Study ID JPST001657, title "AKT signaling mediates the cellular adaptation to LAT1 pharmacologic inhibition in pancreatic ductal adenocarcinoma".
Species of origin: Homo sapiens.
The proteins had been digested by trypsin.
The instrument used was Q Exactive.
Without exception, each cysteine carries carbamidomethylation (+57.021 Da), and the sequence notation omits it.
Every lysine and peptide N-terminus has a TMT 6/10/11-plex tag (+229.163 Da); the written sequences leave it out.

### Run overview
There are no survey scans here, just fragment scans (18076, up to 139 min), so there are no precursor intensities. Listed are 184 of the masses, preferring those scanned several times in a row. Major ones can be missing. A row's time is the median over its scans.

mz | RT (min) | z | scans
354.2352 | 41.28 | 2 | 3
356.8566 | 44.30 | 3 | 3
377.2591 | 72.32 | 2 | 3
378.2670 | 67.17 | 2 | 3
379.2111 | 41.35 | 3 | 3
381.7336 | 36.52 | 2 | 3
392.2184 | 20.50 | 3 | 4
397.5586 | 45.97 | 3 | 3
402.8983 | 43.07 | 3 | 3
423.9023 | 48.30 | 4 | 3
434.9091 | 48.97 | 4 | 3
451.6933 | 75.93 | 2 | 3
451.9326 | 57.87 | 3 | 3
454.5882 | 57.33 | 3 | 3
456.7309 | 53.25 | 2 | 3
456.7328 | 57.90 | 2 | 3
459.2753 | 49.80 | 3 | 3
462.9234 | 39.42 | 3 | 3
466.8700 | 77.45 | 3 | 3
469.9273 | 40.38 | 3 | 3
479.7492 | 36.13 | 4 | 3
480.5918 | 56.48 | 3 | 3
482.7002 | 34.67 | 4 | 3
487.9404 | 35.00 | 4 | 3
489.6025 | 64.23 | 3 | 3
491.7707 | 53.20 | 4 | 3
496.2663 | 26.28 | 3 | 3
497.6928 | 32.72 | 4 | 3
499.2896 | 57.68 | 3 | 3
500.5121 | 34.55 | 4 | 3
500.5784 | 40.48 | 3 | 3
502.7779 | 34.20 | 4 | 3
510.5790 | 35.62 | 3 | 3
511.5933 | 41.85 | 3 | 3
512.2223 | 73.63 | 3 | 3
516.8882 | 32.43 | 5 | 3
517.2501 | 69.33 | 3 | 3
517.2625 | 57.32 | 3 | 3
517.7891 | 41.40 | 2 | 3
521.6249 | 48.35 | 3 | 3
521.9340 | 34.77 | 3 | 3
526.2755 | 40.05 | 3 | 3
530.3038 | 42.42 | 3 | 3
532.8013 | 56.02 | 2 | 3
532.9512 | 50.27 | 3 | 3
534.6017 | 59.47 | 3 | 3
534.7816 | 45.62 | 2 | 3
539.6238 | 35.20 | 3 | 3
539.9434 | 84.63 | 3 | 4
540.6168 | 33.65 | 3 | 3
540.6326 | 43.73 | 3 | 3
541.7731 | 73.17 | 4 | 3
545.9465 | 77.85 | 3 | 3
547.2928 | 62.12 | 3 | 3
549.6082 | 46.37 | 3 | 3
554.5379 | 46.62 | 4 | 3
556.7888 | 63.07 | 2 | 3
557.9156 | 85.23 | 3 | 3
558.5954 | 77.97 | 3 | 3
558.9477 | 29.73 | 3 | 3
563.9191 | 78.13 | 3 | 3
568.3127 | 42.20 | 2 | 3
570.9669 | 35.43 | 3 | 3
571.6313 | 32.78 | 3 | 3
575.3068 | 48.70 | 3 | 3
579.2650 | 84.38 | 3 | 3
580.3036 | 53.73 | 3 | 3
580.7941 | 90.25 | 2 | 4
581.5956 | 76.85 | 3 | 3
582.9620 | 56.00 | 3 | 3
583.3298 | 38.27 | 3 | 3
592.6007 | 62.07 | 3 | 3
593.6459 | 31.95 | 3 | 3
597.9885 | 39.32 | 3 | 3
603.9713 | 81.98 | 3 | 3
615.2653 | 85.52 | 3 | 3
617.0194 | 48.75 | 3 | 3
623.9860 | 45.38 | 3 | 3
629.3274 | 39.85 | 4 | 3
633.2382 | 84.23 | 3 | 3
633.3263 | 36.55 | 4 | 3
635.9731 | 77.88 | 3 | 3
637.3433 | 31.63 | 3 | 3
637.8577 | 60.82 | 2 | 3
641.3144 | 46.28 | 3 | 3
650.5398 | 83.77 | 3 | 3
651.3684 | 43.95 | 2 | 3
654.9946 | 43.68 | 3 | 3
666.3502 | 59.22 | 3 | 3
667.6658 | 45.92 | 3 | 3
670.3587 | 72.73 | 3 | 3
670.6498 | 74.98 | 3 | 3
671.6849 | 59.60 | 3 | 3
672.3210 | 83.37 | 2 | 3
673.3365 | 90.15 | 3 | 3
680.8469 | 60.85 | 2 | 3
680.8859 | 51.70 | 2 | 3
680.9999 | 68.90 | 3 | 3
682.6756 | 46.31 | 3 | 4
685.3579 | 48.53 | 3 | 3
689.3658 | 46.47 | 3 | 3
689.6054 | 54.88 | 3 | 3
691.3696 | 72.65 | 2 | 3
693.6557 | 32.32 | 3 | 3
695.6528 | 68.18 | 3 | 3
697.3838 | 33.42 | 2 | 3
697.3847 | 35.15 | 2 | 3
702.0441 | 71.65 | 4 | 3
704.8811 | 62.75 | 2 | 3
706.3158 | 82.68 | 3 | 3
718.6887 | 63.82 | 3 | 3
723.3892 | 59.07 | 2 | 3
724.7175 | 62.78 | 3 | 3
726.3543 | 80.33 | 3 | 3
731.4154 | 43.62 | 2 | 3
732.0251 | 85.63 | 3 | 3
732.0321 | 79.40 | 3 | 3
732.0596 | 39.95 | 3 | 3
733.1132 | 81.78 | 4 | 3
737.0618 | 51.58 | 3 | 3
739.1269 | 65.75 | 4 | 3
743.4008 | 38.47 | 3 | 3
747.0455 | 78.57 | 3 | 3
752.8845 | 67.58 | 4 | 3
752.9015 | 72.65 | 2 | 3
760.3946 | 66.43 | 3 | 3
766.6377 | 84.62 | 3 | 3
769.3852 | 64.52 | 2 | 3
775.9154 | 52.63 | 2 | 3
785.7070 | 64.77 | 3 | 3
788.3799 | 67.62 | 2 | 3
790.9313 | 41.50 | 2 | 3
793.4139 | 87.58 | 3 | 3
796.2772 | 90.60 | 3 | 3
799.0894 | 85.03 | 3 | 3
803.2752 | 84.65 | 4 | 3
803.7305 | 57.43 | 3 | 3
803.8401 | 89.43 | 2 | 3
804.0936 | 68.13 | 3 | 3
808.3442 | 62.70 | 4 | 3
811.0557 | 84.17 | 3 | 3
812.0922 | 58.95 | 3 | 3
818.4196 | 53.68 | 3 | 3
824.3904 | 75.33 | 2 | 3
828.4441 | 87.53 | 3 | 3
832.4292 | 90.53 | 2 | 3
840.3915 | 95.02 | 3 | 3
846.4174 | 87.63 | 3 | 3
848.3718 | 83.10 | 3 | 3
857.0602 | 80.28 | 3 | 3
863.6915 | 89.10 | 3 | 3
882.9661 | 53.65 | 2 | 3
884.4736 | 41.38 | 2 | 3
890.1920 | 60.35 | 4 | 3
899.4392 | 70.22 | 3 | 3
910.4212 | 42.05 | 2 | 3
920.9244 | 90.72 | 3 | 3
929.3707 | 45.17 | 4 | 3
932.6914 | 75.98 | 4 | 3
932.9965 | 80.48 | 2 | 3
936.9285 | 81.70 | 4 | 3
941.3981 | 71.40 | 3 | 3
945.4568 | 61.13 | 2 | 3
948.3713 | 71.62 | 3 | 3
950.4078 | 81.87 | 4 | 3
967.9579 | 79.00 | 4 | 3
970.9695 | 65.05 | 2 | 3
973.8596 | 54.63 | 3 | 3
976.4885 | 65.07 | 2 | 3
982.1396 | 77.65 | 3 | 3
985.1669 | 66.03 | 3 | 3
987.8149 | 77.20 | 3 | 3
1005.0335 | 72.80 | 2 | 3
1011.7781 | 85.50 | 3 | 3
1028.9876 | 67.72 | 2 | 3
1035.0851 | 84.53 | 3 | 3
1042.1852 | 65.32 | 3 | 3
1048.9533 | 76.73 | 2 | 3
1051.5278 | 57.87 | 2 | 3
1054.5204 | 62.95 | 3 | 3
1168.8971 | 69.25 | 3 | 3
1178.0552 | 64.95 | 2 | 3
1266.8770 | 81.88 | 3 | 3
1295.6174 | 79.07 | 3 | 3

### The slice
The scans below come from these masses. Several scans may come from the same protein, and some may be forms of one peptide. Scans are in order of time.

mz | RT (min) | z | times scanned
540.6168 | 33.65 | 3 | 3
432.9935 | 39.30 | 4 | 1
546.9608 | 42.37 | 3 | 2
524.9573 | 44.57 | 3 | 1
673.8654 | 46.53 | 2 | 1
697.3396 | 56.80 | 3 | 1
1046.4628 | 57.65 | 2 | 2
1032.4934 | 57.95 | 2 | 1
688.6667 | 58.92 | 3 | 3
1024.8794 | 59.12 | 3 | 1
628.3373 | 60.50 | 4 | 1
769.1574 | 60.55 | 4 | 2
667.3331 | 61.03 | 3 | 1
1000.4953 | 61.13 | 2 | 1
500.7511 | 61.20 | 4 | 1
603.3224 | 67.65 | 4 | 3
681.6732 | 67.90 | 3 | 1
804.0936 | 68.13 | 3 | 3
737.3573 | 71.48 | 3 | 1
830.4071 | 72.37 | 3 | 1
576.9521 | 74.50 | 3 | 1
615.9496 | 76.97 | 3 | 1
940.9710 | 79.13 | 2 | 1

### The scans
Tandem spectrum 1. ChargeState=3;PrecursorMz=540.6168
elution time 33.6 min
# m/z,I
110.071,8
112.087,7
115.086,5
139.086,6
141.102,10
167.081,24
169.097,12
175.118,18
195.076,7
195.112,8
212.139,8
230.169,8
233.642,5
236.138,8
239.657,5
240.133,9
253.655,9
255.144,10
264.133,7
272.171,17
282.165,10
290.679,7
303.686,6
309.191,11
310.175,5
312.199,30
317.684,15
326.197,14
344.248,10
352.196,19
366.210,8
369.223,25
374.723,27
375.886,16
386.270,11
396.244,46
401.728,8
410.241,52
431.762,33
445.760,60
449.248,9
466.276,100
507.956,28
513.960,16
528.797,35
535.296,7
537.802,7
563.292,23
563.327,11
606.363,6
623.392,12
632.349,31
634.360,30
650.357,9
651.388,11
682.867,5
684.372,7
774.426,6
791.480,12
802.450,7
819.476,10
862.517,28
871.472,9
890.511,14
Peptide: RHGAPAAPS[Phospho]PPPR [confident, 99%]
Source protein: TBC1 domain family member 10B (TBC1D10B, Q4KMP7)
Explained peaks: 110.071 is immonium H; 112.087 is immonium R-NH3; 141.102 is AP-CO internal; 169.097 is AP internal; 175.118 is y1+; 195.112 is PP internal; 230.169 is tag ion; 233.642 is y4++; 240.133 is APA internal; 253.655 is b2-NH3++; 255.144 is y2-NH3+; 272.171 is y2+; 282.165 is b3-NH3++; 290.679 is b3++; 317.684 is b4-NH3++; 326.197 is b4++; 352.196 is y3-NH3+; 366.210 is b5-NH3++; 369.223 is y3+; 374.723 is b5++; 386.270 is b1+; 401.728 is b6-NH3++; 410.241 is b6++; 445.760 is b7++; 449.248 is y4-NH3+; 466.276 is y4+; 507.956 is precursor-H3PO4+++; 528.797 is b9-H3PO4++; 535.296 is y5-H3PO4+; 563.327 is b3-NH3+; 623.392 is a4+; 632.349 is y6-H3PO4+; 634.360 is b4-NH3+; 651.388 is b4+; 774.426 is y8-H3PO4+; 791.480 is a6+; 802.450 is b6-NH3+; 819.476 is b6+; 862.517 is a7+; 871.472 is y9-H3PO4+; 890.511 is b7+

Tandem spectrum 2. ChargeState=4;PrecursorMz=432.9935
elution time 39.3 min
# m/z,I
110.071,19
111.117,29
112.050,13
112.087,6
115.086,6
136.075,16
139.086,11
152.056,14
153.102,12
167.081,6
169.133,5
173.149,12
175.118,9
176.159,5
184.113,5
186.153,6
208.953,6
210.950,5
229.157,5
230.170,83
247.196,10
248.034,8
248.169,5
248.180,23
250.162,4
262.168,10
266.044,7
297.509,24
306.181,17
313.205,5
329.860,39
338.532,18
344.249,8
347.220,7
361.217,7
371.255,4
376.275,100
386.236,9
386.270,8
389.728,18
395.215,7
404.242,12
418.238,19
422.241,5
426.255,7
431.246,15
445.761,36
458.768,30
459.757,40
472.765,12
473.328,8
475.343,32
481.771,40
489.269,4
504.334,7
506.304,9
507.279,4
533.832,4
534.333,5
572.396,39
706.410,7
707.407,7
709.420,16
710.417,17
Peptide: RHPTGT[Phospho]TPPVK [possible, 60%] / RHPTGTT[Phospho]PPVK [unlikely, 35%]
Source protein: Paired amphipathic helix protein Sin3a (SIN3A, Q96ST3)
Explained peaks (best match): 110.071 is immonium H; 112.087 is immonium R-NH3; 230.170 is tag ion; 262.168 is b2++; 361.217 is b4++; 376.275 is y1+; 386.270 is b1+; 389.728 is b5++; 431.246 is b6-H3PO4++; 475.343 is y2+; 481.771 is b7-H3PO4++; 506.304 is b2-NH3+; 572.396 is y3+

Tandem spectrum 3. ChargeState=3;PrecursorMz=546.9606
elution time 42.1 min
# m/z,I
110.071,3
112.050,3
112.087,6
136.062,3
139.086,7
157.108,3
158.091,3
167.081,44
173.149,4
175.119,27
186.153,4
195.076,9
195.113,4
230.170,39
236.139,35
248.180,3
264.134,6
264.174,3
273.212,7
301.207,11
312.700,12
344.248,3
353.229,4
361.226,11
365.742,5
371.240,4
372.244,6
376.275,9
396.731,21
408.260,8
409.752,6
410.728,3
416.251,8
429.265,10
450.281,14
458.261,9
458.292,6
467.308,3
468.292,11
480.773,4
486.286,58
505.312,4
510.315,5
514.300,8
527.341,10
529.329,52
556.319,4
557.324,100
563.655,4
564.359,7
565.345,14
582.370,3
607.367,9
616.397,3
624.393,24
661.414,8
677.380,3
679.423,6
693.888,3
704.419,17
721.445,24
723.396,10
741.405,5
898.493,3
Peptide: AAGGAPS[Phospho]PPPPVRR [confident, 99%]
Source protein: TBC1 domain family member 10B (TBC1D10B, Q4KMP7)
Explained peaks: 112.087 is immonium R-NH3; 157.108 is y1-H2O+; 158.091 is y1-NH3+; 175.119 is y1+; 195.113 is PP internal; 230.170 is tag ion; 264.174 is y4++; 273.212 is a1+; 301.207 is b1+; 312.700 is y5++; 344.248 is a2+; 353.229 is PVR internal; 361.226 is y6++; 372.244 is b2+; 409.752 is y7++; 429.265 is b3+; 450.281 is PPVR internal; 458.292 is a4+; 486.286 is b4+; 510.315 is y4-NH3+; 514.300 is precursor-H3PO4+++; 527.341 is y4+; 529.329 is a5+; 557.324 is b5+; 607.367 is y5-NH3+; 624.393 is y5+; 704.419 is y6-NH3+; 721.445 is y6+; 723.396 is b7-H3PO4+

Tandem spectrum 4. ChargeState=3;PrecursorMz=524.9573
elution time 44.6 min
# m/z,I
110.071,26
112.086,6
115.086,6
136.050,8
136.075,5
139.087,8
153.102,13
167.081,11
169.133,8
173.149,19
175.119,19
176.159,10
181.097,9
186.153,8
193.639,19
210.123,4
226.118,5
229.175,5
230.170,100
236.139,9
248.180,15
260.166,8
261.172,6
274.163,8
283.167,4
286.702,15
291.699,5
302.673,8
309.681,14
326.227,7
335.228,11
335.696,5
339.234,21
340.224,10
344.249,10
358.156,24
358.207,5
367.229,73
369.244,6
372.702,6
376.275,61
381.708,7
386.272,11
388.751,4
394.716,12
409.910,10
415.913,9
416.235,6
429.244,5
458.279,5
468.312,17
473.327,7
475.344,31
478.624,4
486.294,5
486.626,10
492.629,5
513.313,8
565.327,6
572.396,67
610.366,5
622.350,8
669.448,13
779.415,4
Peptide: HPTGTT[Phospho]PPVK [likely, 70%] / HPTGT[Phospho]TPPVK [unlikely, 25%]
Source protein: Paired amphipathic helix protein Sin3a (SIN3A, Q96ST3)
Explained peaks (best match): 110.071 is immonium H; 230.170 is tag ion; 274.163 is b3-H2O++; 283.167 is b3++; 286.702 is y3++; 302.673 is b4-H2O++; 335.228 is y4++; 339.234 is a1+; 367.229 is b1+; 376.275 is y1+; 475.344 is y2+; 565.327 is b3+; 572.396 is y3+; 622.350 is b4+; 669.448 is y4+

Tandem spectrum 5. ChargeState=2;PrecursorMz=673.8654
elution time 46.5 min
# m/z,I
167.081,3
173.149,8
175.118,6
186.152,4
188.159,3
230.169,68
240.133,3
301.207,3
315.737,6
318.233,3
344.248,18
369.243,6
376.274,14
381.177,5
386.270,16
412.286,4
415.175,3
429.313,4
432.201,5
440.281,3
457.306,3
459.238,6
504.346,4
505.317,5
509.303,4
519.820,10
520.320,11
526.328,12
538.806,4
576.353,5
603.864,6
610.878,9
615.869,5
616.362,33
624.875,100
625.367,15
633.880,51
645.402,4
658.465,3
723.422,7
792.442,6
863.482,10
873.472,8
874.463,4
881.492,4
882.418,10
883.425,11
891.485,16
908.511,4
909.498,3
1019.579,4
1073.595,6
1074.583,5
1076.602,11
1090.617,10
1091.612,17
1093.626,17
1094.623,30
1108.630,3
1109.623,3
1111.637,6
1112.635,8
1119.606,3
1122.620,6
Peptide: RAS[Phospho]FAEK [confident, 99%]
Source protein: Plectin (PLEC, Q15149)
Explained peaks: 230.169 is tag ion; 376.274 is y1+; 386.270 is b1+; 429.313 is a2+; 440.281 is b2-NH3+; 457.306 is b2+; 505.317 is y2+; 526.328 is b3-H3PO4+; 576.353 is y3+; 624.875 is precursor-H3PO4++; 723.422 is y4+; 792.442 is y5-H3PO4+; 863.482 is y6-H3PO4+; 873.472 is b6-H3PO4+

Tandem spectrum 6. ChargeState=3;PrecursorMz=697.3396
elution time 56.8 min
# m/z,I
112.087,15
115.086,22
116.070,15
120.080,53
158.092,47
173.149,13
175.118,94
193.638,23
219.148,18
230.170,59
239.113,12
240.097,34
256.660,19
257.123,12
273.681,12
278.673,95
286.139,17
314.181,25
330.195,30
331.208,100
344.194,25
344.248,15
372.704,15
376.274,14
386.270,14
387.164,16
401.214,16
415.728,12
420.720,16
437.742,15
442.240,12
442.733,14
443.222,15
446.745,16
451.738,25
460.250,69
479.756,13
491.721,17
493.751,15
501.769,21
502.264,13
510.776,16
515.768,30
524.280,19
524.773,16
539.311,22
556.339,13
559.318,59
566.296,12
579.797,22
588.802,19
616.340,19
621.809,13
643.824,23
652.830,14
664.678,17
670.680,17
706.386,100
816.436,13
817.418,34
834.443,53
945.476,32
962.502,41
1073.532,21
Peptide: RTS[Phospho]MGGTQQQFVEGVR [probable, 85%] / RT[Phospho]SMGGTQQQFVEGVR [unlikely, 15%]
Source protein: Catenin beta-1 (CTNNB1, P35222)
Explained peaks (best match): 112.087 is immonium R-NH3; 120.080 is immonium F; 158.092 is y1-NH3+; 175.118 is y1+; 193.638 is b1++; 230.170 is tag ion; 257.123 is QQ internal; 278.673 is b3-H3PO4++; 286.139 is VEG internal; 314.181 is y3-NH3+; 331.208 is y3+; 344.194 is b4-H3PO4++; 372.704 is b5-H3PO4++; 386.270 is b1+; 401.214 is b6-H3PO4++; 442.240 is y4-H2O+; 443.222 is y4-NH3+; 451.738 is b7-H3PO4++; 460.250 is y4+; 491.721 is b7-H2O++; 515.768 is b8-H3PO4++; 556.339 is b3-H3PO4+; 559.318 is y5+; 579.797 is b9-H3PO4++; 643.824 is b10-H3PO4++; 664.678 is precursor-H3PO4+++; 706.386 is y6+; 816.436 is y7-H2O+; 817.418 is y7-NH3+; 834.443 is y7+; 945.476 is y8-NH3+; 962.502 is y8+; 1073.532 is y9-NH3+

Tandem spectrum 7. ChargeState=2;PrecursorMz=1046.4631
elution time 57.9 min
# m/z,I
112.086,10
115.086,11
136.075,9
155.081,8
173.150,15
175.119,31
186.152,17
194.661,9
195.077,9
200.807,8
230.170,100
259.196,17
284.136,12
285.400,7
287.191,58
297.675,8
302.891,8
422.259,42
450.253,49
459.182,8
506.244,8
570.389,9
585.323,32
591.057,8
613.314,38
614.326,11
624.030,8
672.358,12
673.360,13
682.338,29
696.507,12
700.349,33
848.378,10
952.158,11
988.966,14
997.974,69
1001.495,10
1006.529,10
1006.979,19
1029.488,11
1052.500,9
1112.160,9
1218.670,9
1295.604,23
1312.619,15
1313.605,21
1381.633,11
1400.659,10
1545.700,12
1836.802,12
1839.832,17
Peptide: GYYS[Phospho]PYSVSGSGSTAGSR [likely, 70%] / GYYSPYSVS[Phospho]GSGSTAGSR [unlikely, 5%]
Source protein: Plectin (PLEC, Q15149), if the peptide is right
Explained peaks (best match): 112.086 is immonium R-NH3; 136.075 is immonium Y; 175.119 is y1+; 230.170 is tag ion; 259.196 is a1+; 287.191 is b1+; 422.259 is a2+; 450.253 is b2+; 585.323 is a3+; 613.314 is b3+; 682.338 is b4-H3PO4+; 848.378 is y10-H2O+; 1029.488 is b7-H3PO4+; 1052.500 is y12+; 1295.604 is y14-NH3+; 1312.619 is y14+; 1381.633 is y15-H3PO4+

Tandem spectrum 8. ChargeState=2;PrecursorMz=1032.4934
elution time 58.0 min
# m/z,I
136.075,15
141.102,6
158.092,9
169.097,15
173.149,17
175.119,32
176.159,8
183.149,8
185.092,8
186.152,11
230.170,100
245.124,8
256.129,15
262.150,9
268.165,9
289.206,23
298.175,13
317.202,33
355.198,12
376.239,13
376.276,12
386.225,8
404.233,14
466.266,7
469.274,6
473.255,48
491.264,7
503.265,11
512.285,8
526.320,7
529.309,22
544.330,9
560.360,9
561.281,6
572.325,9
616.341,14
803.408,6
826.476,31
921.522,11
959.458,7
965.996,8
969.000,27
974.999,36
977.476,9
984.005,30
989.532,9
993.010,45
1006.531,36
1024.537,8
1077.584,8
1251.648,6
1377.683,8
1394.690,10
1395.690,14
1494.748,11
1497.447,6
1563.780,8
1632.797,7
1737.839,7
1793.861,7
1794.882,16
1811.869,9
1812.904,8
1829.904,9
Peptide: SSS[Phospho]VGSSSSYPISPAVSR [likely, 65%] / SSSVGS[Phospho]SSSYPISPAVSR [unlikely, 20%] / SSSVGSS[Phospho]SSYPISPAVSR [unlikely, 10%]
Source protein: Plectin (PLEC, Q15149)
Explained peaks (best match): 136.075 is immonium Y; 158.092 is y1-NH3+; 175.119 is y1+; 230.170 is tag ion; 245.124 is y2-NH3+; 256.129 is SPA internal; 262.150 is y2+; 268.165 is PAV internal; 289.206 is a1+; 298.175 is PIS internal; 317.202 is b1+; 355.198 is SPAV internal; 376.239 is a2+; 386.225 is b2-H2O+; 404.233 is b2+; 466.266 is PISPA internal; 473.255 is b3-H3PO4+; 512.285 is y5-NH3+; 529.309 is y5+; 572.325 is b4-H3PO4+; 616.341 is y6+; 803.408 is b7-H3PO4+; 826.476 is y8+; 977.476 is b9-H3PO4+; 989.532 is y9+; 1394.690 is y14+; 1395.690 is y14+ isotope

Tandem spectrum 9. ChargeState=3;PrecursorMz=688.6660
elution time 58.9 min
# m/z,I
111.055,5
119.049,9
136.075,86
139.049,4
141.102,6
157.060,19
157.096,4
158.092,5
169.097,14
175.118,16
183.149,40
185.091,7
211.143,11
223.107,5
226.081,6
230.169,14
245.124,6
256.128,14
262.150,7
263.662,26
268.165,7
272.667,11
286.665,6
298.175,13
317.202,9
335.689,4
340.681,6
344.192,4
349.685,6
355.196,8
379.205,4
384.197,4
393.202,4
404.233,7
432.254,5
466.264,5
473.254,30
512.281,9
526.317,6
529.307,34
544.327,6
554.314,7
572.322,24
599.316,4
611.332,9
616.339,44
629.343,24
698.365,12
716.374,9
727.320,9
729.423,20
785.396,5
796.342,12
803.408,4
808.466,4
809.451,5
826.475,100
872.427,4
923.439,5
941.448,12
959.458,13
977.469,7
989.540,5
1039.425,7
Peptide: SSS[Phospho]VGSSSSYPISPAVSR [probable, 95%] / SS[Phospho]SVGSSSSYPISPAVSR [unlikely, 5%]
Source protein: Plectin (PLEC, Q15149)
Explained peaks (best match): 136.075 is immonium Y; 141.102 is PA-CO internal; 157.096 is VG internal; 158.092 is y1-NH3+; 169.097 is PA internal; 175.118 is y1+; 183.149 is PI-CO internal; 185.091 is SP internal; 211.143 is PI internal; 230.169 is tag ion; 245.124 is y2-NH3+; 256.128 is SPA internal; 262.150 is y2+; 268.165 is PAV internal; 298.175 is PIS internal; 317.202 is b1+; 344.192 is y3-NH3+; 355.196 is SPAV internal; 404.233 is b2+; 432.254 is y4+; 466.264 is PISPA internal; 473.254 is b3-H3PO4+; 512.281 is y5-NH3+; 529.307 is y5+; 572.322 is b4-H3PO4+; 599.316 is y6-NH3+; 616.339 is y6+; 629.343 is b5-H3PO4+; 716.374 is b6-H3PO4+; 727.320 is b5+; 729.423 is y7+; 796.342 is b6-H2O+; 803.408 is b7-H3PO4+; 808.466 is y8-H2O+; 809.451 is y8-NH3+; 826.475 is y8+; 977.469 is b9-H3PO4+; 989.540 is y9+

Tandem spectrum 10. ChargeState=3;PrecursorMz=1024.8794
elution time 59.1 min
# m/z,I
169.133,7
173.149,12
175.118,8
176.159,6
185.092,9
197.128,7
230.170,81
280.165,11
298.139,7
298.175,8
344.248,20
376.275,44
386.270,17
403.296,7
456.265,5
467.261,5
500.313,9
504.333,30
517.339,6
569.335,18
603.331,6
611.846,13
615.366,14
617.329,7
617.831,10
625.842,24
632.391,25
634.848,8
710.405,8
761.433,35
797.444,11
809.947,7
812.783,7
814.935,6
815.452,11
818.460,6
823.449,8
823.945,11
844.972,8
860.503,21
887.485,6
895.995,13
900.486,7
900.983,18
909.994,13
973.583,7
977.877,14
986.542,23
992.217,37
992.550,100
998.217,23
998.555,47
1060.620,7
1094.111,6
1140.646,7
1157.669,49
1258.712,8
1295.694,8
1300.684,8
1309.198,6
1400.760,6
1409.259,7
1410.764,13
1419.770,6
Peptide: RNSVERPAEPVAGAAT[Phospho]PSLVEQQK [possible, 50%] / RNS[Phospho]VERPAEPVAGAATPSLVEQQK [possible, 45%]
Source protein: Death-inducer obliterator 1 (DIDO1, Q9BTC0)
Explained peaks (best match): 230.170 is tag ion; 280.165 is PSL-H2O internal; 298.139 is PAE internal; 298.175 is PSL internal; 376.275 is y1+; 386.270 is b1+; 467.261 is PVAGAA internal; 500.313 is b2+; 504.333 is y2+; 569.335 is b3-H2O+; 615.366 is y3-NH3+; 625.842 is b9-H2O++; 632.391 is y3+; 634.848 is b9++; 761.433 is y4+; 797.444 is b5-H2O+; 815.452 is b5+; 823.449 is b14-H2O++; 823.945 is b14-NH3++; 860.503 is y5+; 973.583 is y6+; 992.217 is precursor-H3PO4+++; 992.550 is precursor-H3PO4+++ isotope; 1060.620 is y7+; 1140.646 is y8-NH3+; 1157.669 is y8+

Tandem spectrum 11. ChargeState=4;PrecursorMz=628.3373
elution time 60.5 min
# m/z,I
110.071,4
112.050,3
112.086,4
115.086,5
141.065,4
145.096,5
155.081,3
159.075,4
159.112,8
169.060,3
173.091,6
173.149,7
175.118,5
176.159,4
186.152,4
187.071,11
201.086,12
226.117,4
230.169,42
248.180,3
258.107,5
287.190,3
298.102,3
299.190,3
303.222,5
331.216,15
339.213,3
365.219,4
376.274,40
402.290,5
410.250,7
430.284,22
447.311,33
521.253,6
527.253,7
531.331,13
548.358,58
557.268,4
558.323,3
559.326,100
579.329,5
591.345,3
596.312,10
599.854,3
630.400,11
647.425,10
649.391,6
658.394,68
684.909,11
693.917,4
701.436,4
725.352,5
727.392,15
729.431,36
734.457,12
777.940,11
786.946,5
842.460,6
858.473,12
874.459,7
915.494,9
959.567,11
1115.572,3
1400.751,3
Peptide: TVEVAEGEAVRT[Phospho]PQSVTAK [confident, 99%]
Source protein: Protein LYRIC (MTDH, Q86UE4)
Explained peaks: 112.086 is immonium R-NH3; 145.096 is TA-CO internal; 155.081 is TA-H2O internal; 159.075 is EG-CO internal; 169.060 is EG-H2O internal; 173.091 is TA internal; 187.071 is EG internal; 201.086 is AE internal; 226.117 is PQ internal; 230.169 is tag ion; 258.107 is AEG internal; 303.222 is a1+; 331.216 is b1+; 376.274 is y1+; 402.290 is a2+; 430.284 is b2+; 447.311 is y2+; 531.331 is a3+; 548.358 is y3+; 559.326 is b3+; 599.854 is y9-H3PO4++; 630.400 is y4-NH3+; 647.425 is y4+; 649.391 is y10-H3PO4++; 658.394 is b4+; 684.909 is y11-H3PO4++; 701.436 is a5+; 727.392 is b12-H3PO4++; 729.431 is b5+; 734.457 is y5+; 777.940 is y13-H3PO4++; 842.460 is y14-H3PO4++; 858.473 is b6+; 915.494 is b7+; 959.567 is y7+; 1115.572 is b9+

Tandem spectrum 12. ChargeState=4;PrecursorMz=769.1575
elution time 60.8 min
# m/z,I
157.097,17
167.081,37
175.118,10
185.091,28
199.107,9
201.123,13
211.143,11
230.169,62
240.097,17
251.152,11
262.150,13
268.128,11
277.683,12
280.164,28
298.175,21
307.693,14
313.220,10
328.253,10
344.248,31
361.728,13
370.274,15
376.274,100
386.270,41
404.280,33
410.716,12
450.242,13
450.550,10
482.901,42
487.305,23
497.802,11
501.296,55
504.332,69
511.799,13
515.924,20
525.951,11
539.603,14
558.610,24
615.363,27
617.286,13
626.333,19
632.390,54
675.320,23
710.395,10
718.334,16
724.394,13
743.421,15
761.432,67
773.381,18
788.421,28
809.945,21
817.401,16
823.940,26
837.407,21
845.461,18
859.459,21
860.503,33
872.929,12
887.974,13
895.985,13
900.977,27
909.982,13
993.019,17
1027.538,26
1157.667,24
Peptide: RN[Deamidated]SVERPAEPVAGAAT[Phospho]PSLVEQQK [probable, 90%]
Source protein: Death-inducer obliterator 1 (DIDO1, Q9BTC0)
Explained peaks: 157.097 is PS-CO internal; 167.081 is PS-H2O internal; 185.091 is PS internal; 201.123 is SL internal; 230.169 is tag ion; 251.152 is b2++; 280.164 is PSL-H2O internal; 298.175 is PSL internal; 376.274 is y1+; 386.270 is b1+; 501.296 is b2+; 504.332 is y2+; 615.363 is y3-NH3+; 626.333 is b9-H2O++; 632.390 is y3+; 724.394 is b11-H2O++; 743.421 is y4-H2O+; 761.432 is y4+; 788.421 is b13-H2O++; 823.940 is b14-H2O++; 859.459 is b15-H2O++; 860.503 is y5+; 909.982 is b16-H3PO4++; 1157.667 is y8+

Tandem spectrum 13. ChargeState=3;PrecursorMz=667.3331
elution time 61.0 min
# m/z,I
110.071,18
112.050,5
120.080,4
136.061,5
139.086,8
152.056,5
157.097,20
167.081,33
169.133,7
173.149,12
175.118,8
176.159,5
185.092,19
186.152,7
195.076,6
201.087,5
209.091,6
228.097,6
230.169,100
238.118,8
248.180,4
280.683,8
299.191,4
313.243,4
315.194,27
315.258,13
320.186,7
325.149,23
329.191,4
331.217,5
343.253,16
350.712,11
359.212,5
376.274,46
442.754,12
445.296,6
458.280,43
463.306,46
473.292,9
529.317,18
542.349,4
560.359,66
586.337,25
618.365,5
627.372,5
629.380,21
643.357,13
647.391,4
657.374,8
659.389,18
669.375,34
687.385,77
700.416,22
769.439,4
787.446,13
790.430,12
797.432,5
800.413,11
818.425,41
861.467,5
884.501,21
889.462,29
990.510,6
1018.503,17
Peptide: IDAGTMAEPSAS[Phospho]PSK [confident, 99%]
Source protein: Uncharacterized protein C9orf40 (C9orf40, Q8IXQ3)
Explained peaks: 157.097 is PS-CO internal; 167.081 is PS-H2O internal; 185.092 is PS internal; 201.087 is AE internal; 230.169 is tag ion; 280.683 is y3++; 315.194 is y4-H3PO4++; 315.258 is a1+; 343.253 is b1+; 350.712 is y5-H3PO4++; 376.274 is y1+; 442.754 is y7-H3PO4++; 445.296 is y2-H2O+; 458.280 is b2+; 463.306 is y2+; 529.317 is b3+; 542.349 is y3-H2O+; 560.359 is y3+; 586.337 is b4+; 629.380 is y4-H3PO4+; 659.389 is a5+; 669.375 is b5-H2O+; 687.385 is b5+; 700.416 is y5-H3PO4+; 787.446 is y6-H3PO4+; 790.430 is a6+; 800.413 is b6-H2O+; 818.425 is b6+; 861.467 is a7+; 884.501 is y7-H3PO4+; 889.462 is b7+; 990.510 is a8+; 1018.503 is b8+

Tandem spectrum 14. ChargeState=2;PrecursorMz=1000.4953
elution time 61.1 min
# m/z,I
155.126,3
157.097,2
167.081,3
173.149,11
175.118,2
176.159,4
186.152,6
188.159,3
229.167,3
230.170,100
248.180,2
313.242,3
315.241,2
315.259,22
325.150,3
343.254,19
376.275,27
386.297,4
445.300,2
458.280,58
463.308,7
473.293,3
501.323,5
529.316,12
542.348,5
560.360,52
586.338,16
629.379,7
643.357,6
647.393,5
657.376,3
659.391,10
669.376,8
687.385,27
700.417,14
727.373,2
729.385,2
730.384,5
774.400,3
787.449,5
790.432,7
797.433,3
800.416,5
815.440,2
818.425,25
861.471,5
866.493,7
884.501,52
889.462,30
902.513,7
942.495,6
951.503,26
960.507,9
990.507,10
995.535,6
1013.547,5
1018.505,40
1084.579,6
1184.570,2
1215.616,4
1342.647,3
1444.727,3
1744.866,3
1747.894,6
Same neutral mass as scan 13, in a different charge state and at about the same time. Recurring here: scan 13's b4+, b5+, b6+, b7+, b8+, y1+, y2+ and y3+.
Peptide: IDAGTMAEPSAS[Phospho]PSK [likely, 70%] / IDAGTMAEPS[Phospho]ASPSK [unlikely, 30%]
Source protein: Uncharacterized protein C9orf40 (C9orf40, Q8IXQ3)
Explained peaks (best match): 230.170 is tag ion; 315.259 is a1+; 343.254 is b1+; 376.275 is y1+; 445.300 is y2-H2O+; 458.280 is b2+; 463.308 is y2+; 501.323 is a3+; 529.316 is b3+; 542.348 is y3-H2O+; 560.360 is y3+; 586.338 is b4+; 629.379 is y4-H3PO4+; 659.391 is a5+; 669.376 is b5-H2O+; 687.385 is b5+; 700.417 is y5-H3PO4+; 787.449 is y6-H3PO4+; 790.432 is a6+; 800.416 is b6-H2O+; 818.425 is b6+; 861.471 is a7+; 884.501 is y7-H3PO4+; 889.462 is b7+; 951.503 is precursor-H3PO4++; 990.507 is a8+; 1013.547 is y8-H3PO4+; 1018.505 is b8+; 1084.579 is y9-H3PO4+; 1184.570 is b10-H2O+; 1215.616 is y10-H3PO4+; 1342.647 is b12-H3PO4+; 1444.727 is y13-H3PO4+

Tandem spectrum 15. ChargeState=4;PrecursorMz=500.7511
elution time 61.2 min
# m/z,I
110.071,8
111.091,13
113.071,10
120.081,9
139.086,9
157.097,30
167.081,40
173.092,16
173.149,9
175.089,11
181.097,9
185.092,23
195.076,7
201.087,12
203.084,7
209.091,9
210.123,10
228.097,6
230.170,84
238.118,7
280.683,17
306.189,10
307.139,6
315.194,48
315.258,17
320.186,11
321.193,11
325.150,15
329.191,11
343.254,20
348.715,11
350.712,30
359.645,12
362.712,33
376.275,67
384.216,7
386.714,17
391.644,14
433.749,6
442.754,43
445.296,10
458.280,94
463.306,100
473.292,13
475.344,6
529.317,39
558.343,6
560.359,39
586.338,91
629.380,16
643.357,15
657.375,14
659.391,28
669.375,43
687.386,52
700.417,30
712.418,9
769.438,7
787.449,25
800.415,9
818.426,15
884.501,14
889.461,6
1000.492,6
The same neutral mass as scan 13, at another charge and at about the same time. Recurring here: scan 13's b4+, b5+, b6+, b7+, y1+, y2+, y3+ and y3++.
Peptide: IDAGTMAEPSAS[Phospho]PSK [confident, 99%]
Source protein: Uncharacterized protein C9orf40 (C9orf40, Q8IXQ3)
Explained peaks: 157.097 is PS-CO internal; 167.081 is PS-H2O internal; 173.092 is AE-CO internal; 175.089 is MA-CO internal; 185.092 is PS internal; 201.087 is AE internal; 203.084 is MA internal; 230.170 is tag ion; 280.683 is y3++; 315.194 is y4-H3PO4++; 315.258 is a1+; 343.254 is b1+; 350.712 is y5-H3PO4++; 376.275 is y1+; 442.754 is y7-H3PO4++; 445.296 is y2-H2O+; 458.280 is b2+; 463.306 is y2+; 529.317 is b3+; 558.343 is a4+; 560.359 is y3+; 586.338 is b4+; 629.380 is y4-H3PO4+; 659.391 is a5+; 669.375 is b5-H2O+; 687.386 is b5+; 700.417 is y5-H3PO4+; 787.449 is y6-H3PO4+; 800.415 is b6-H2O+; 818.426 is b6+; 884.501 is y7-H3PO4+; 889.461 is b7+; 1000.492 is b8-H2O+

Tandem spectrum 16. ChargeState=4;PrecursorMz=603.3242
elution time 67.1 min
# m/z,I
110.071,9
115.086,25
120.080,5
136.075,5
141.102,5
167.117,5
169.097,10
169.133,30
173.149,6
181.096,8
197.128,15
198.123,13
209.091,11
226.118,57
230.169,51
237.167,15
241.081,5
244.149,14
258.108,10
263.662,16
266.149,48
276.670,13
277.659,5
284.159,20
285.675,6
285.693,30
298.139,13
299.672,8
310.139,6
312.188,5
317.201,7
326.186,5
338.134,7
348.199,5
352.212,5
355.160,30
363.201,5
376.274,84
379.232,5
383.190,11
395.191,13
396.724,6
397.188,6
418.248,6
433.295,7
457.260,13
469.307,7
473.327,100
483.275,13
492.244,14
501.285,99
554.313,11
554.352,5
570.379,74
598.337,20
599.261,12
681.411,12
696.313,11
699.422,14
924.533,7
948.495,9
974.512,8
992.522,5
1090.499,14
Peptide: STT[Phospho]PPPAEPVSLPQEPPK [probable, 95%]
Source protein: Ras GTPase-activating protein-binding protein 2 (G3BP2, Q9UN86)
Explained peaks: 141.102 is PA-CO internal; 169.097 is PA internal; 169.133 is PV-CO internal; 197.128 is PV internal; 198.123 is PQ-CO internal; 226.118 is PQ internal; 230.169 is tag ion; 237.167 is y2++; 258.108 is QE internal; 266.149 is PPA internal; 284.159 is PVS internal; 285.693 is y3++; 298.139 is PAE internal; 317.201 is b1+; 355.160 is PQE internal; 363.201 is PPPA internal; 376.274 is y1+; 395.191 is PPAE internal; 418.248 is b2+; 473.327 is y2+; 492.244 is PPPAE internal; 501.285 is b3-H3PO4+; 554.313 is y8-NH3++; 570.379 is y3+; 598.337 is b4-H3PO4+; 599.261 is b3+; 681.411 is y4-H2O+; 696.313 is b4+; 699.422 is y4+; 924.533 is y6+; 992.522 is b8-H3PO4+; 1090.499 is b8+

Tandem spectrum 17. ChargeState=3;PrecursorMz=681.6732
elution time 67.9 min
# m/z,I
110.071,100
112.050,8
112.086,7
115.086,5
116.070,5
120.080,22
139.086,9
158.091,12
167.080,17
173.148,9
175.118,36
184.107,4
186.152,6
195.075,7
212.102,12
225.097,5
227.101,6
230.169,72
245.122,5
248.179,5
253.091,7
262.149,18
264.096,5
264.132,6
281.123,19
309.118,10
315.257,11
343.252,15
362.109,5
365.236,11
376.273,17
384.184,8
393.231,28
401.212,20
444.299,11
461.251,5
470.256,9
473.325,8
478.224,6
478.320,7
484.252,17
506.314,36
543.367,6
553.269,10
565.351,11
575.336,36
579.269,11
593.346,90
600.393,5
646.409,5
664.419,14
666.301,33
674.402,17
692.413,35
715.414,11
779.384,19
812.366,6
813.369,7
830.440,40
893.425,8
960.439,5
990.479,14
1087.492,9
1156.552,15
Peptide: YLSVPPS[Phospho]PNISTSESR [confident, 99%]
Source protein: Death-inducer obliterator 1 (DIDO1, Q9BTC0)
Explained peaks: 112.086 is immonium R-NH3; 158.091 is y1-NH3+; 175.118 is y1+; 184.107 is PN-CO internal; 212.102 is PN internal; 230.169 is tag ion; 245.122 is y2-NH3+; 262.149 is y2+; 362.109 is PPS[Phospho] internal; 365.236 is a1+; 393.231 is b1+; 478.224 is y4+; 478.320 is a2+; 506.314 is b2+; 565.351 is a3+; 575.336 is b3-H2O+; 579.269 is y5+; 593.346 is b3+; 664.419 is a4+; 666.301 is y6+; 674.402 is b4-H2O+; 692.413 is b4+; 779.384 is y7+; 893.425 is y8+; 990.479 is y9+; 1156.552 is y11-H3PO4+

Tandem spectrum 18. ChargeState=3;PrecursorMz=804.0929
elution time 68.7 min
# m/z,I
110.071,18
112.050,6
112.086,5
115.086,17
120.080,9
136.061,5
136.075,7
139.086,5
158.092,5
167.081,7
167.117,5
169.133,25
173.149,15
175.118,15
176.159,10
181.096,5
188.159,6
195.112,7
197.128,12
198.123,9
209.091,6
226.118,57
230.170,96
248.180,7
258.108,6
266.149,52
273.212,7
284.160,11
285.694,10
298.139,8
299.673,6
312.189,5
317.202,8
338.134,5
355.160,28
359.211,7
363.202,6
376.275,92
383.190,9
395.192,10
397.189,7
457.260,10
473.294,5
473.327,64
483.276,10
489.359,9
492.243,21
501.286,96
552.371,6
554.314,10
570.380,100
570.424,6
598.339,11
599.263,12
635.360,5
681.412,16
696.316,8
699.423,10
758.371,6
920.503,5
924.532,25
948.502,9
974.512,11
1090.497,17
Same neutral mass as scan 16, in a different charge state, but 2 min later. Shared peaks include scan 16's b4+, b8+, y1+, y2+, y3+, y3++, y4+ and y6+.
Peptide: STT[Phospho]PPPAEPVSLPQEPPK [likely, 65%] / ST[Phospho]TPPPAEPVSLPQEPPK [unlikely, 35%]
Source protein: Ras GTPase-activating protein-binding protein 2 (G3BP2, Q9UN86)
Explained peaks (best match): 167.117 is PP-CO internal; 169.133 is PV-CO internal; 195.112 is PP internal; 197.128 is PV internal; 198.123 is PQ-CO internal; 226.118 is PQ internal; 230.170 is tag ion; 258.108 is QE internal; 266.149 is PPA internal; 284.160 is PVS internal; 285.694 is y3++; 298.139 is PAE internal; 317.202 is b1+; 355.160 is PQE internal; 363.202 is PPPA internal; 376.275 is y1+; 395.192 is PPAE internal; 473.327 is y2+; 492.243 is PPPAE internal; 501.286 is b3-H3PO4+; 552.371 is y3-H2O+; 554.314 is y8-NH3++; 570.380 is y3+; 598.339 is b4-H3PO4+; 599.263 is b3+; 681.412 is y4-H2O+; 696.316 is b4+; 699.423 is y4+; 924.532 is y6+; 1090.497 is b8+

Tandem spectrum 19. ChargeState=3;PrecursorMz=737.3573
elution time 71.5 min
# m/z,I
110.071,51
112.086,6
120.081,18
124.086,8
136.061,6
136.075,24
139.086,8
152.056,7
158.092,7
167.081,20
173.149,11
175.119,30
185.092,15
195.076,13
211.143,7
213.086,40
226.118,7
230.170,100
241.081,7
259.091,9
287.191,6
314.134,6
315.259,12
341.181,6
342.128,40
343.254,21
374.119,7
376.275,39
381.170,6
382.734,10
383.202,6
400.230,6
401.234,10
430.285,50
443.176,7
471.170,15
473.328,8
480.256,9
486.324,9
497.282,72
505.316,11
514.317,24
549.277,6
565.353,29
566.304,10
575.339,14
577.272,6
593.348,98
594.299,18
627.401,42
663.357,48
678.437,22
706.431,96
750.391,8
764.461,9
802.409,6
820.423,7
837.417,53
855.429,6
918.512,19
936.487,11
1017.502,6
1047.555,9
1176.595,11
Peptide: ISYIPDEEVSSPS[Phospho]PPQR [confident, 98%]
Source protein: Insulin-like growth factor 2 mRNA-binding protein 2 (IGF2BP2, Q9Y6M1)
Explained peaks: 112.086 is immonium R-NH3; 136.075 is immonium Y; 158.092 is y1-NH3+; 167.081 is SP-H2O internal; 175.119 is y1+; 185.092 is SP internal; 211.143 is IP internal; 213.086 is PD internal; 226.118 is PQ internal; 230.170 is tag ion; 241.081 is EE-H2O internal; 259.091 is EE internal; 315.259 is a1+; 342.128 is PDE internal; 343.254 is b1+; 374.119 is DEE internal; 381.170 is y6++; 383.202 is y3-NH3+; 400.230 is y3+; 430.285 is b2+; 471.170 is PDEE internal; 480.256 is y4-NH3+; 497.282 is y4+; 565.353 is a3+; 566.304 is y5-H3PO4+; 575.339 is b3-H2O+; 593.348 is b3+; 663.357 is y6-H3PO4+; 678.437 is a4+; 706.431 is b4+; 750.391 is y7-H3PO4+; 837.417 is y8-H3PO4+; 918.512 is b6+; 936.487 is y9-H3PO4+; 1047.555 is b7+; 1176.595 is b8+

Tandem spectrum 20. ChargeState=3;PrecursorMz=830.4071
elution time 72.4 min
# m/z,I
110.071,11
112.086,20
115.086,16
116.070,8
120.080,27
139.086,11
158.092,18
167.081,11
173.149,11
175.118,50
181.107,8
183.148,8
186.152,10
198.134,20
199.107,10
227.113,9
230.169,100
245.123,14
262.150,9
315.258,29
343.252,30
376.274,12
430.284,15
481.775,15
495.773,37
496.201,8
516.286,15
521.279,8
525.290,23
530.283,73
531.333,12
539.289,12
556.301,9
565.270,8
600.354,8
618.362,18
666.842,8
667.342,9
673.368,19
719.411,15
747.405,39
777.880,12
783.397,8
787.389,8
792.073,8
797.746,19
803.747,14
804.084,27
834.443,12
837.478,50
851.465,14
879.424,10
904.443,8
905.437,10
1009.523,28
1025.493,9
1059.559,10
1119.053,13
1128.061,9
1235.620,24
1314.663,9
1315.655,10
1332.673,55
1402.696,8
Peptide: ISTSESRS[Phospho]PPEGDTTLFLSR [confident, 99%]
Source protein: Death-inducer obliterator 1 (DIDO1, Q9BTC0)
Explained peaks: 112.086 is immonium R-NH3; 120.080 is immonium F; 158.092 is y1-NH3+; 175.118 is y1+; 230.169 is tag ion; 245.123 is y2-NH3+; 262.150 is y2+; 315.258 is a1+; 343.252 is b1+; 430.284 is b2+; 495.773 is b7++; 496.201 is PPEGD internal; 530.283 is b8-H3PO4++; 531.333 is b3+; 600.354 is b4-H2O+; 618.362 is b4+; 666.842 is y12++; 667.342 is y12++ isotope; 719.411 is y6-NH3+; 747.405 is b5+; 777.880 is b13-H3PO4++; 797.746 is precursor-H3PO4+++; 834.443 is b6+; 837.478 is y7+; 1009.523 is y9+; 1059.559 is b8-H3PO4+; 1235.620 is y11+; 1314.663 is y12-H2O+; 1315.655 is y12-NH3+; 1332.673 is y12+

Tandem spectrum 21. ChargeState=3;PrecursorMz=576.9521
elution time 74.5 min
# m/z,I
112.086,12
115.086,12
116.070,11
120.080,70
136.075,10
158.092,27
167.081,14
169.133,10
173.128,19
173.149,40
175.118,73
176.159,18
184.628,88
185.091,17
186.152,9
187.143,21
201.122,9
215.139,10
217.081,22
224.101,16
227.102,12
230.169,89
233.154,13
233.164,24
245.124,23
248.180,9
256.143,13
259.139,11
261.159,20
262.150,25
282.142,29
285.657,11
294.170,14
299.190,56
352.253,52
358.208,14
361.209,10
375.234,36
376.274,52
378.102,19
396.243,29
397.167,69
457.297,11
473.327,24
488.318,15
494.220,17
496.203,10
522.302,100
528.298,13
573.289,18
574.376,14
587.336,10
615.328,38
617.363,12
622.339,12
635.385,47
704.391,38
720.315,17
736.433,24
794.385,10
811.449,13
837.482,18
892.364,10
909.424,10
Compared with scan 20, this peptide measures about 760.37 Da lighter. Shared peaks include that scan's y1+, y2+ and y7+.
Peptide: S[Phospho]PPEGDTTLFLSR [confident, 99%]
Source protein: Death-inducer obliterator 1 (DIDO1, Q9BTC0)
Explained peaks: 112.086 is immonium R-NH3; 120.080 is immonium F; 158.092 is y1-NH3+; 175.118 is y1+; 230.169 is tag ion; 245.124 is y2-NH3+; 262.150 is y2+; 358.208 is y3-NH3+; 375.234 is y3+; 396.243 is b2-H3PO4+; 397.167 is b1+; 494.220 is b2+; 496.203 is PPEGD internal; 522.302 is y4+; 622.339 is b4-H3PO4+; 635.385 is y5+; 720.315 is b4+; 736.433 is y6+; 794.385 is b6-H3PO4+; 837.482 is y7+; 892.364 is b6+

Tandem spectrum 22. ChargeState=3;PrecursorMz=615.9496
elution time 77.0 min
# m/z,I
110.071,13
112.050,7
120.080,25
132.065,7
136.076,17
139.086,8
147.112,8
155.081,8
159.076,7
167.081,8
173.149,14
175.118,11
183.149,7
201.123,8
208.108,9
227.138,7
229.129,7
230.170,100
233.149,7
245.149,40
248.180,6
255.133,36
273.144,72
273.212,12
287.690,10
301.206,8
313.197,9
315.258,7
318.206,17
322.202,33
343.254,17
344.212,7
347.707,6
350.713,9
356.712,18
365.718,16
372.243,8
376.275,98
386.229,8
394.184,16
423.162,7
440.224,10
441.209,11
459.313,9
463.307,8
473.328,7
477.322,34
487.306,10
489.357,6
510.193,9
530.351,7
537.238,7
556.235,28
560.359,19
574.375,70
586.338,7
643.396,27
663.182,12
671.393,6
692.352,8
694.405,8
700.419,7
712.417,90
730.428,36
Peptide: LGSGVSVQPPS[Phospho]S[Phospho]GER [possible, 50%]
Source protein: Isoform 3 of Coiled-coil domain-containing protein 78 (CCDC78, A2IDD5-3) (or a close relative), if the peptide is right
Explained peaks: 175.118 is y1+; 230.170 is tag ion; 315.258 is a1+; 343.254 is b1+; 459.313 is a3+; 487.306 is b3+; 643.396 is b5+; 712.417 is b6-H2O+; 730.428 is b6+

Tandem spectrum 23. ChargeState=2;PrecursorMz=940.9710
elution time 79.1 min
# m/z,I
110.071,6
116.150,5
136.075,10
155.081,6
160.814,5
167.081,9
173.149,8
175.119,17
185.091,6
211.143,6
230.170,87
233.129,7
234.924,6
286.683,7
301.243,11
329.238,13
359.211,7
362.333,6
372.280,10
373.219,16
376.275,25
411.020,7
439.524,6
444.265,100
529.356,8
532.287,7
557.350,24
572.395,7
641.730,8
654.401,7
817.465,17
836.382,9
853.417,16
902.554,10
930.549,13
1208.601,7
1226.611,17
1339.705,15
Peptide: VDLPYIPAENS[Phospho]PTR [confident, 99%]
Source protein: ATP-dependent RNA helicase DDX42 (DDX42, Q86XP3)
Explained peaks: 136.075 is immonium Y; 175.119 is y1+; 211.143 is LP internal; 230.170 is tag ion; 301.243 is a1+; 329.238 is b1+; 373.219 is y3+; 444.265 is b2+; 529.356 is a3+; 557.350 is b3+; 654.401 is b4+; 817.465 is b5+; 853.417 is y8-H3PO4+; 902.554 is a6+; 930.549 is b6+; 1226.611 is y11-H3PO4+; 1339.705 is y12-H3PO4+

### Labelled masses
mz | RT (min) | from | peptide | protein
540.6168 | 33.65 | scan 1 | RHGAPAAPS[Phospho]PPPR | TBC1D10B
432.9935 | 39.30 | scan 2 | RHPTGT[Phospho]TPPVK (site uncertain) | SIN3A
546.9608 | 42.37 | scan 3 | AAGGAPS[Phospho]PPPPVRR | TBC1D10B
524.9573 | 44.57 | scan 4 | HPTGTT[Phospho]PPVK (site uncertain) | SIN3A
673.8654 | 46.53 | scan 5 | RAS[Phospho]FAEK | PLEC
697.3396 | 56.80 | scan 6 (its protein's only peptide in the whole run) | RTS[Phospho]MGGTQQQFVEGVR (site uncertain) | CTNNB1 (rests on one peptide)
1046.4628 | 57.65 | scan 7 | GYYS[Phospho]PYSVSGSGSTAGSR (uncertain) | PLEC, if the peptide is right
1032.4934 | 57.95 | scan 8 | SSS[Phospho]VGSSSSYPISPAVSR (site uncertain) | PLEC
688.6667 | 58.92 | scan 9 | SSS[Phospho]VGSSSSYPISPAVSR (site uncertain) | PLEC
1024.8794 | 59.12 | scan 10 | RNSVERPAEPVAGAAT[Phospho]PSLVEQQK (site uncertain) | DIDO1
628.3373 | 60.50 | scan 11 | TVEVAEGEAVRT[Phospho]PQSVTAK | MTDH
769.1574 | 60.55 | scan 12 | RN[Deamidated]SVERPAEPVAGAAT[Phospho]PSLVEQQK | DIDO1
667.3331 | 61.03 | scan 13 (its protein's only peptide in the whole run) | IDAGTMAEPSAS[Phospho]PSK | C9orf40 (rests on one peptide)
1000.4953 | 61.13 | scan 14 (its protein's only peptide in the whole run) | IDAGTMAEPSAS[Phospho]PSK (site uncertain) | C9orf40 (rests on one peptide)
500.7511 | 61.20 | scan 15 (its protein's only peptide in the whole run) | IDAGTMAEPSAS[Phospho]PSK | C9orf40 (rests on one peptide)
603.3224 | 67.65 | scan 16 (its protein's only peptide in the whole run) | STT[Phospho]PPPAEPVSLPQEPPK | G3BP2 (rests on one peptide)
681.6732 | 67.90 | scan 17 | YLSVPPS[Phospho]PNISTSESR | DIDO1
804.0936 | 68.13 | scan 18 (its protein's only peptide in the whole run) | STT[Phospho]PPPAEPVSLPQEPPK (site uncertain) | G3BP2 (rests on one peptide)
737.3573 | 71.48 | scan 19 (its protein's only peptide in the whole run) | ISYIPDEEVSSPS[Phospho]PPQR | IGF2BP2 (rests on one peptide)
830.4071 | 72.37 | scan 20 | ISTSESRS[Phospho]PPEGDTTLFLSR | DIDO1
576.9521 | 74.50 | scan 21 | S[Phospho]PPEGDTTLFLSR | DIDO1
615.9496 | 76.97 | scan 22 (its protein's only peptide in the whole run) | LGSGVSVQPPS[Phospho]S[Phospho]GER (uncertain) | CCDC78 (or a close relative), if the peptide is right (rests on one peptide)
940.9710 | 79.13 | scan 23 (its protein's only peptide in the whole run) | VDLPYIPAENS[Phospho]PTR | DDX42 (rests on one peptide)

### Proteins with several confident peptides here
- Scans 1 and 3: 2 peptides of TBC1 domain family member 10B (TBC1D10B, Q4KMP7). These scans cover residues 14-26 and 672-685 of its 808 residues.
- Scans 2 and 4: 2 peptides of Paired amphipathic helix protein Sin3a (SIN3A, Q96ST3). These scans cover residues 429-439 of its 1273 residues.
- Scans 5, 8 and 9: 2 peptides of Plectin (PLEC, Q15149). These scans cover residues 1719-1725 and 4384-4401 of its 4684 residues. Scan 7 may belong here too.
- Scans 10, 12, 17, 20 and 21: 4 peptides of Death-inducer obliterator 1 (DIDO1, Q9BTC0). These scans cover residues 1024-1052 and 1454-1477 of its 2240 residues.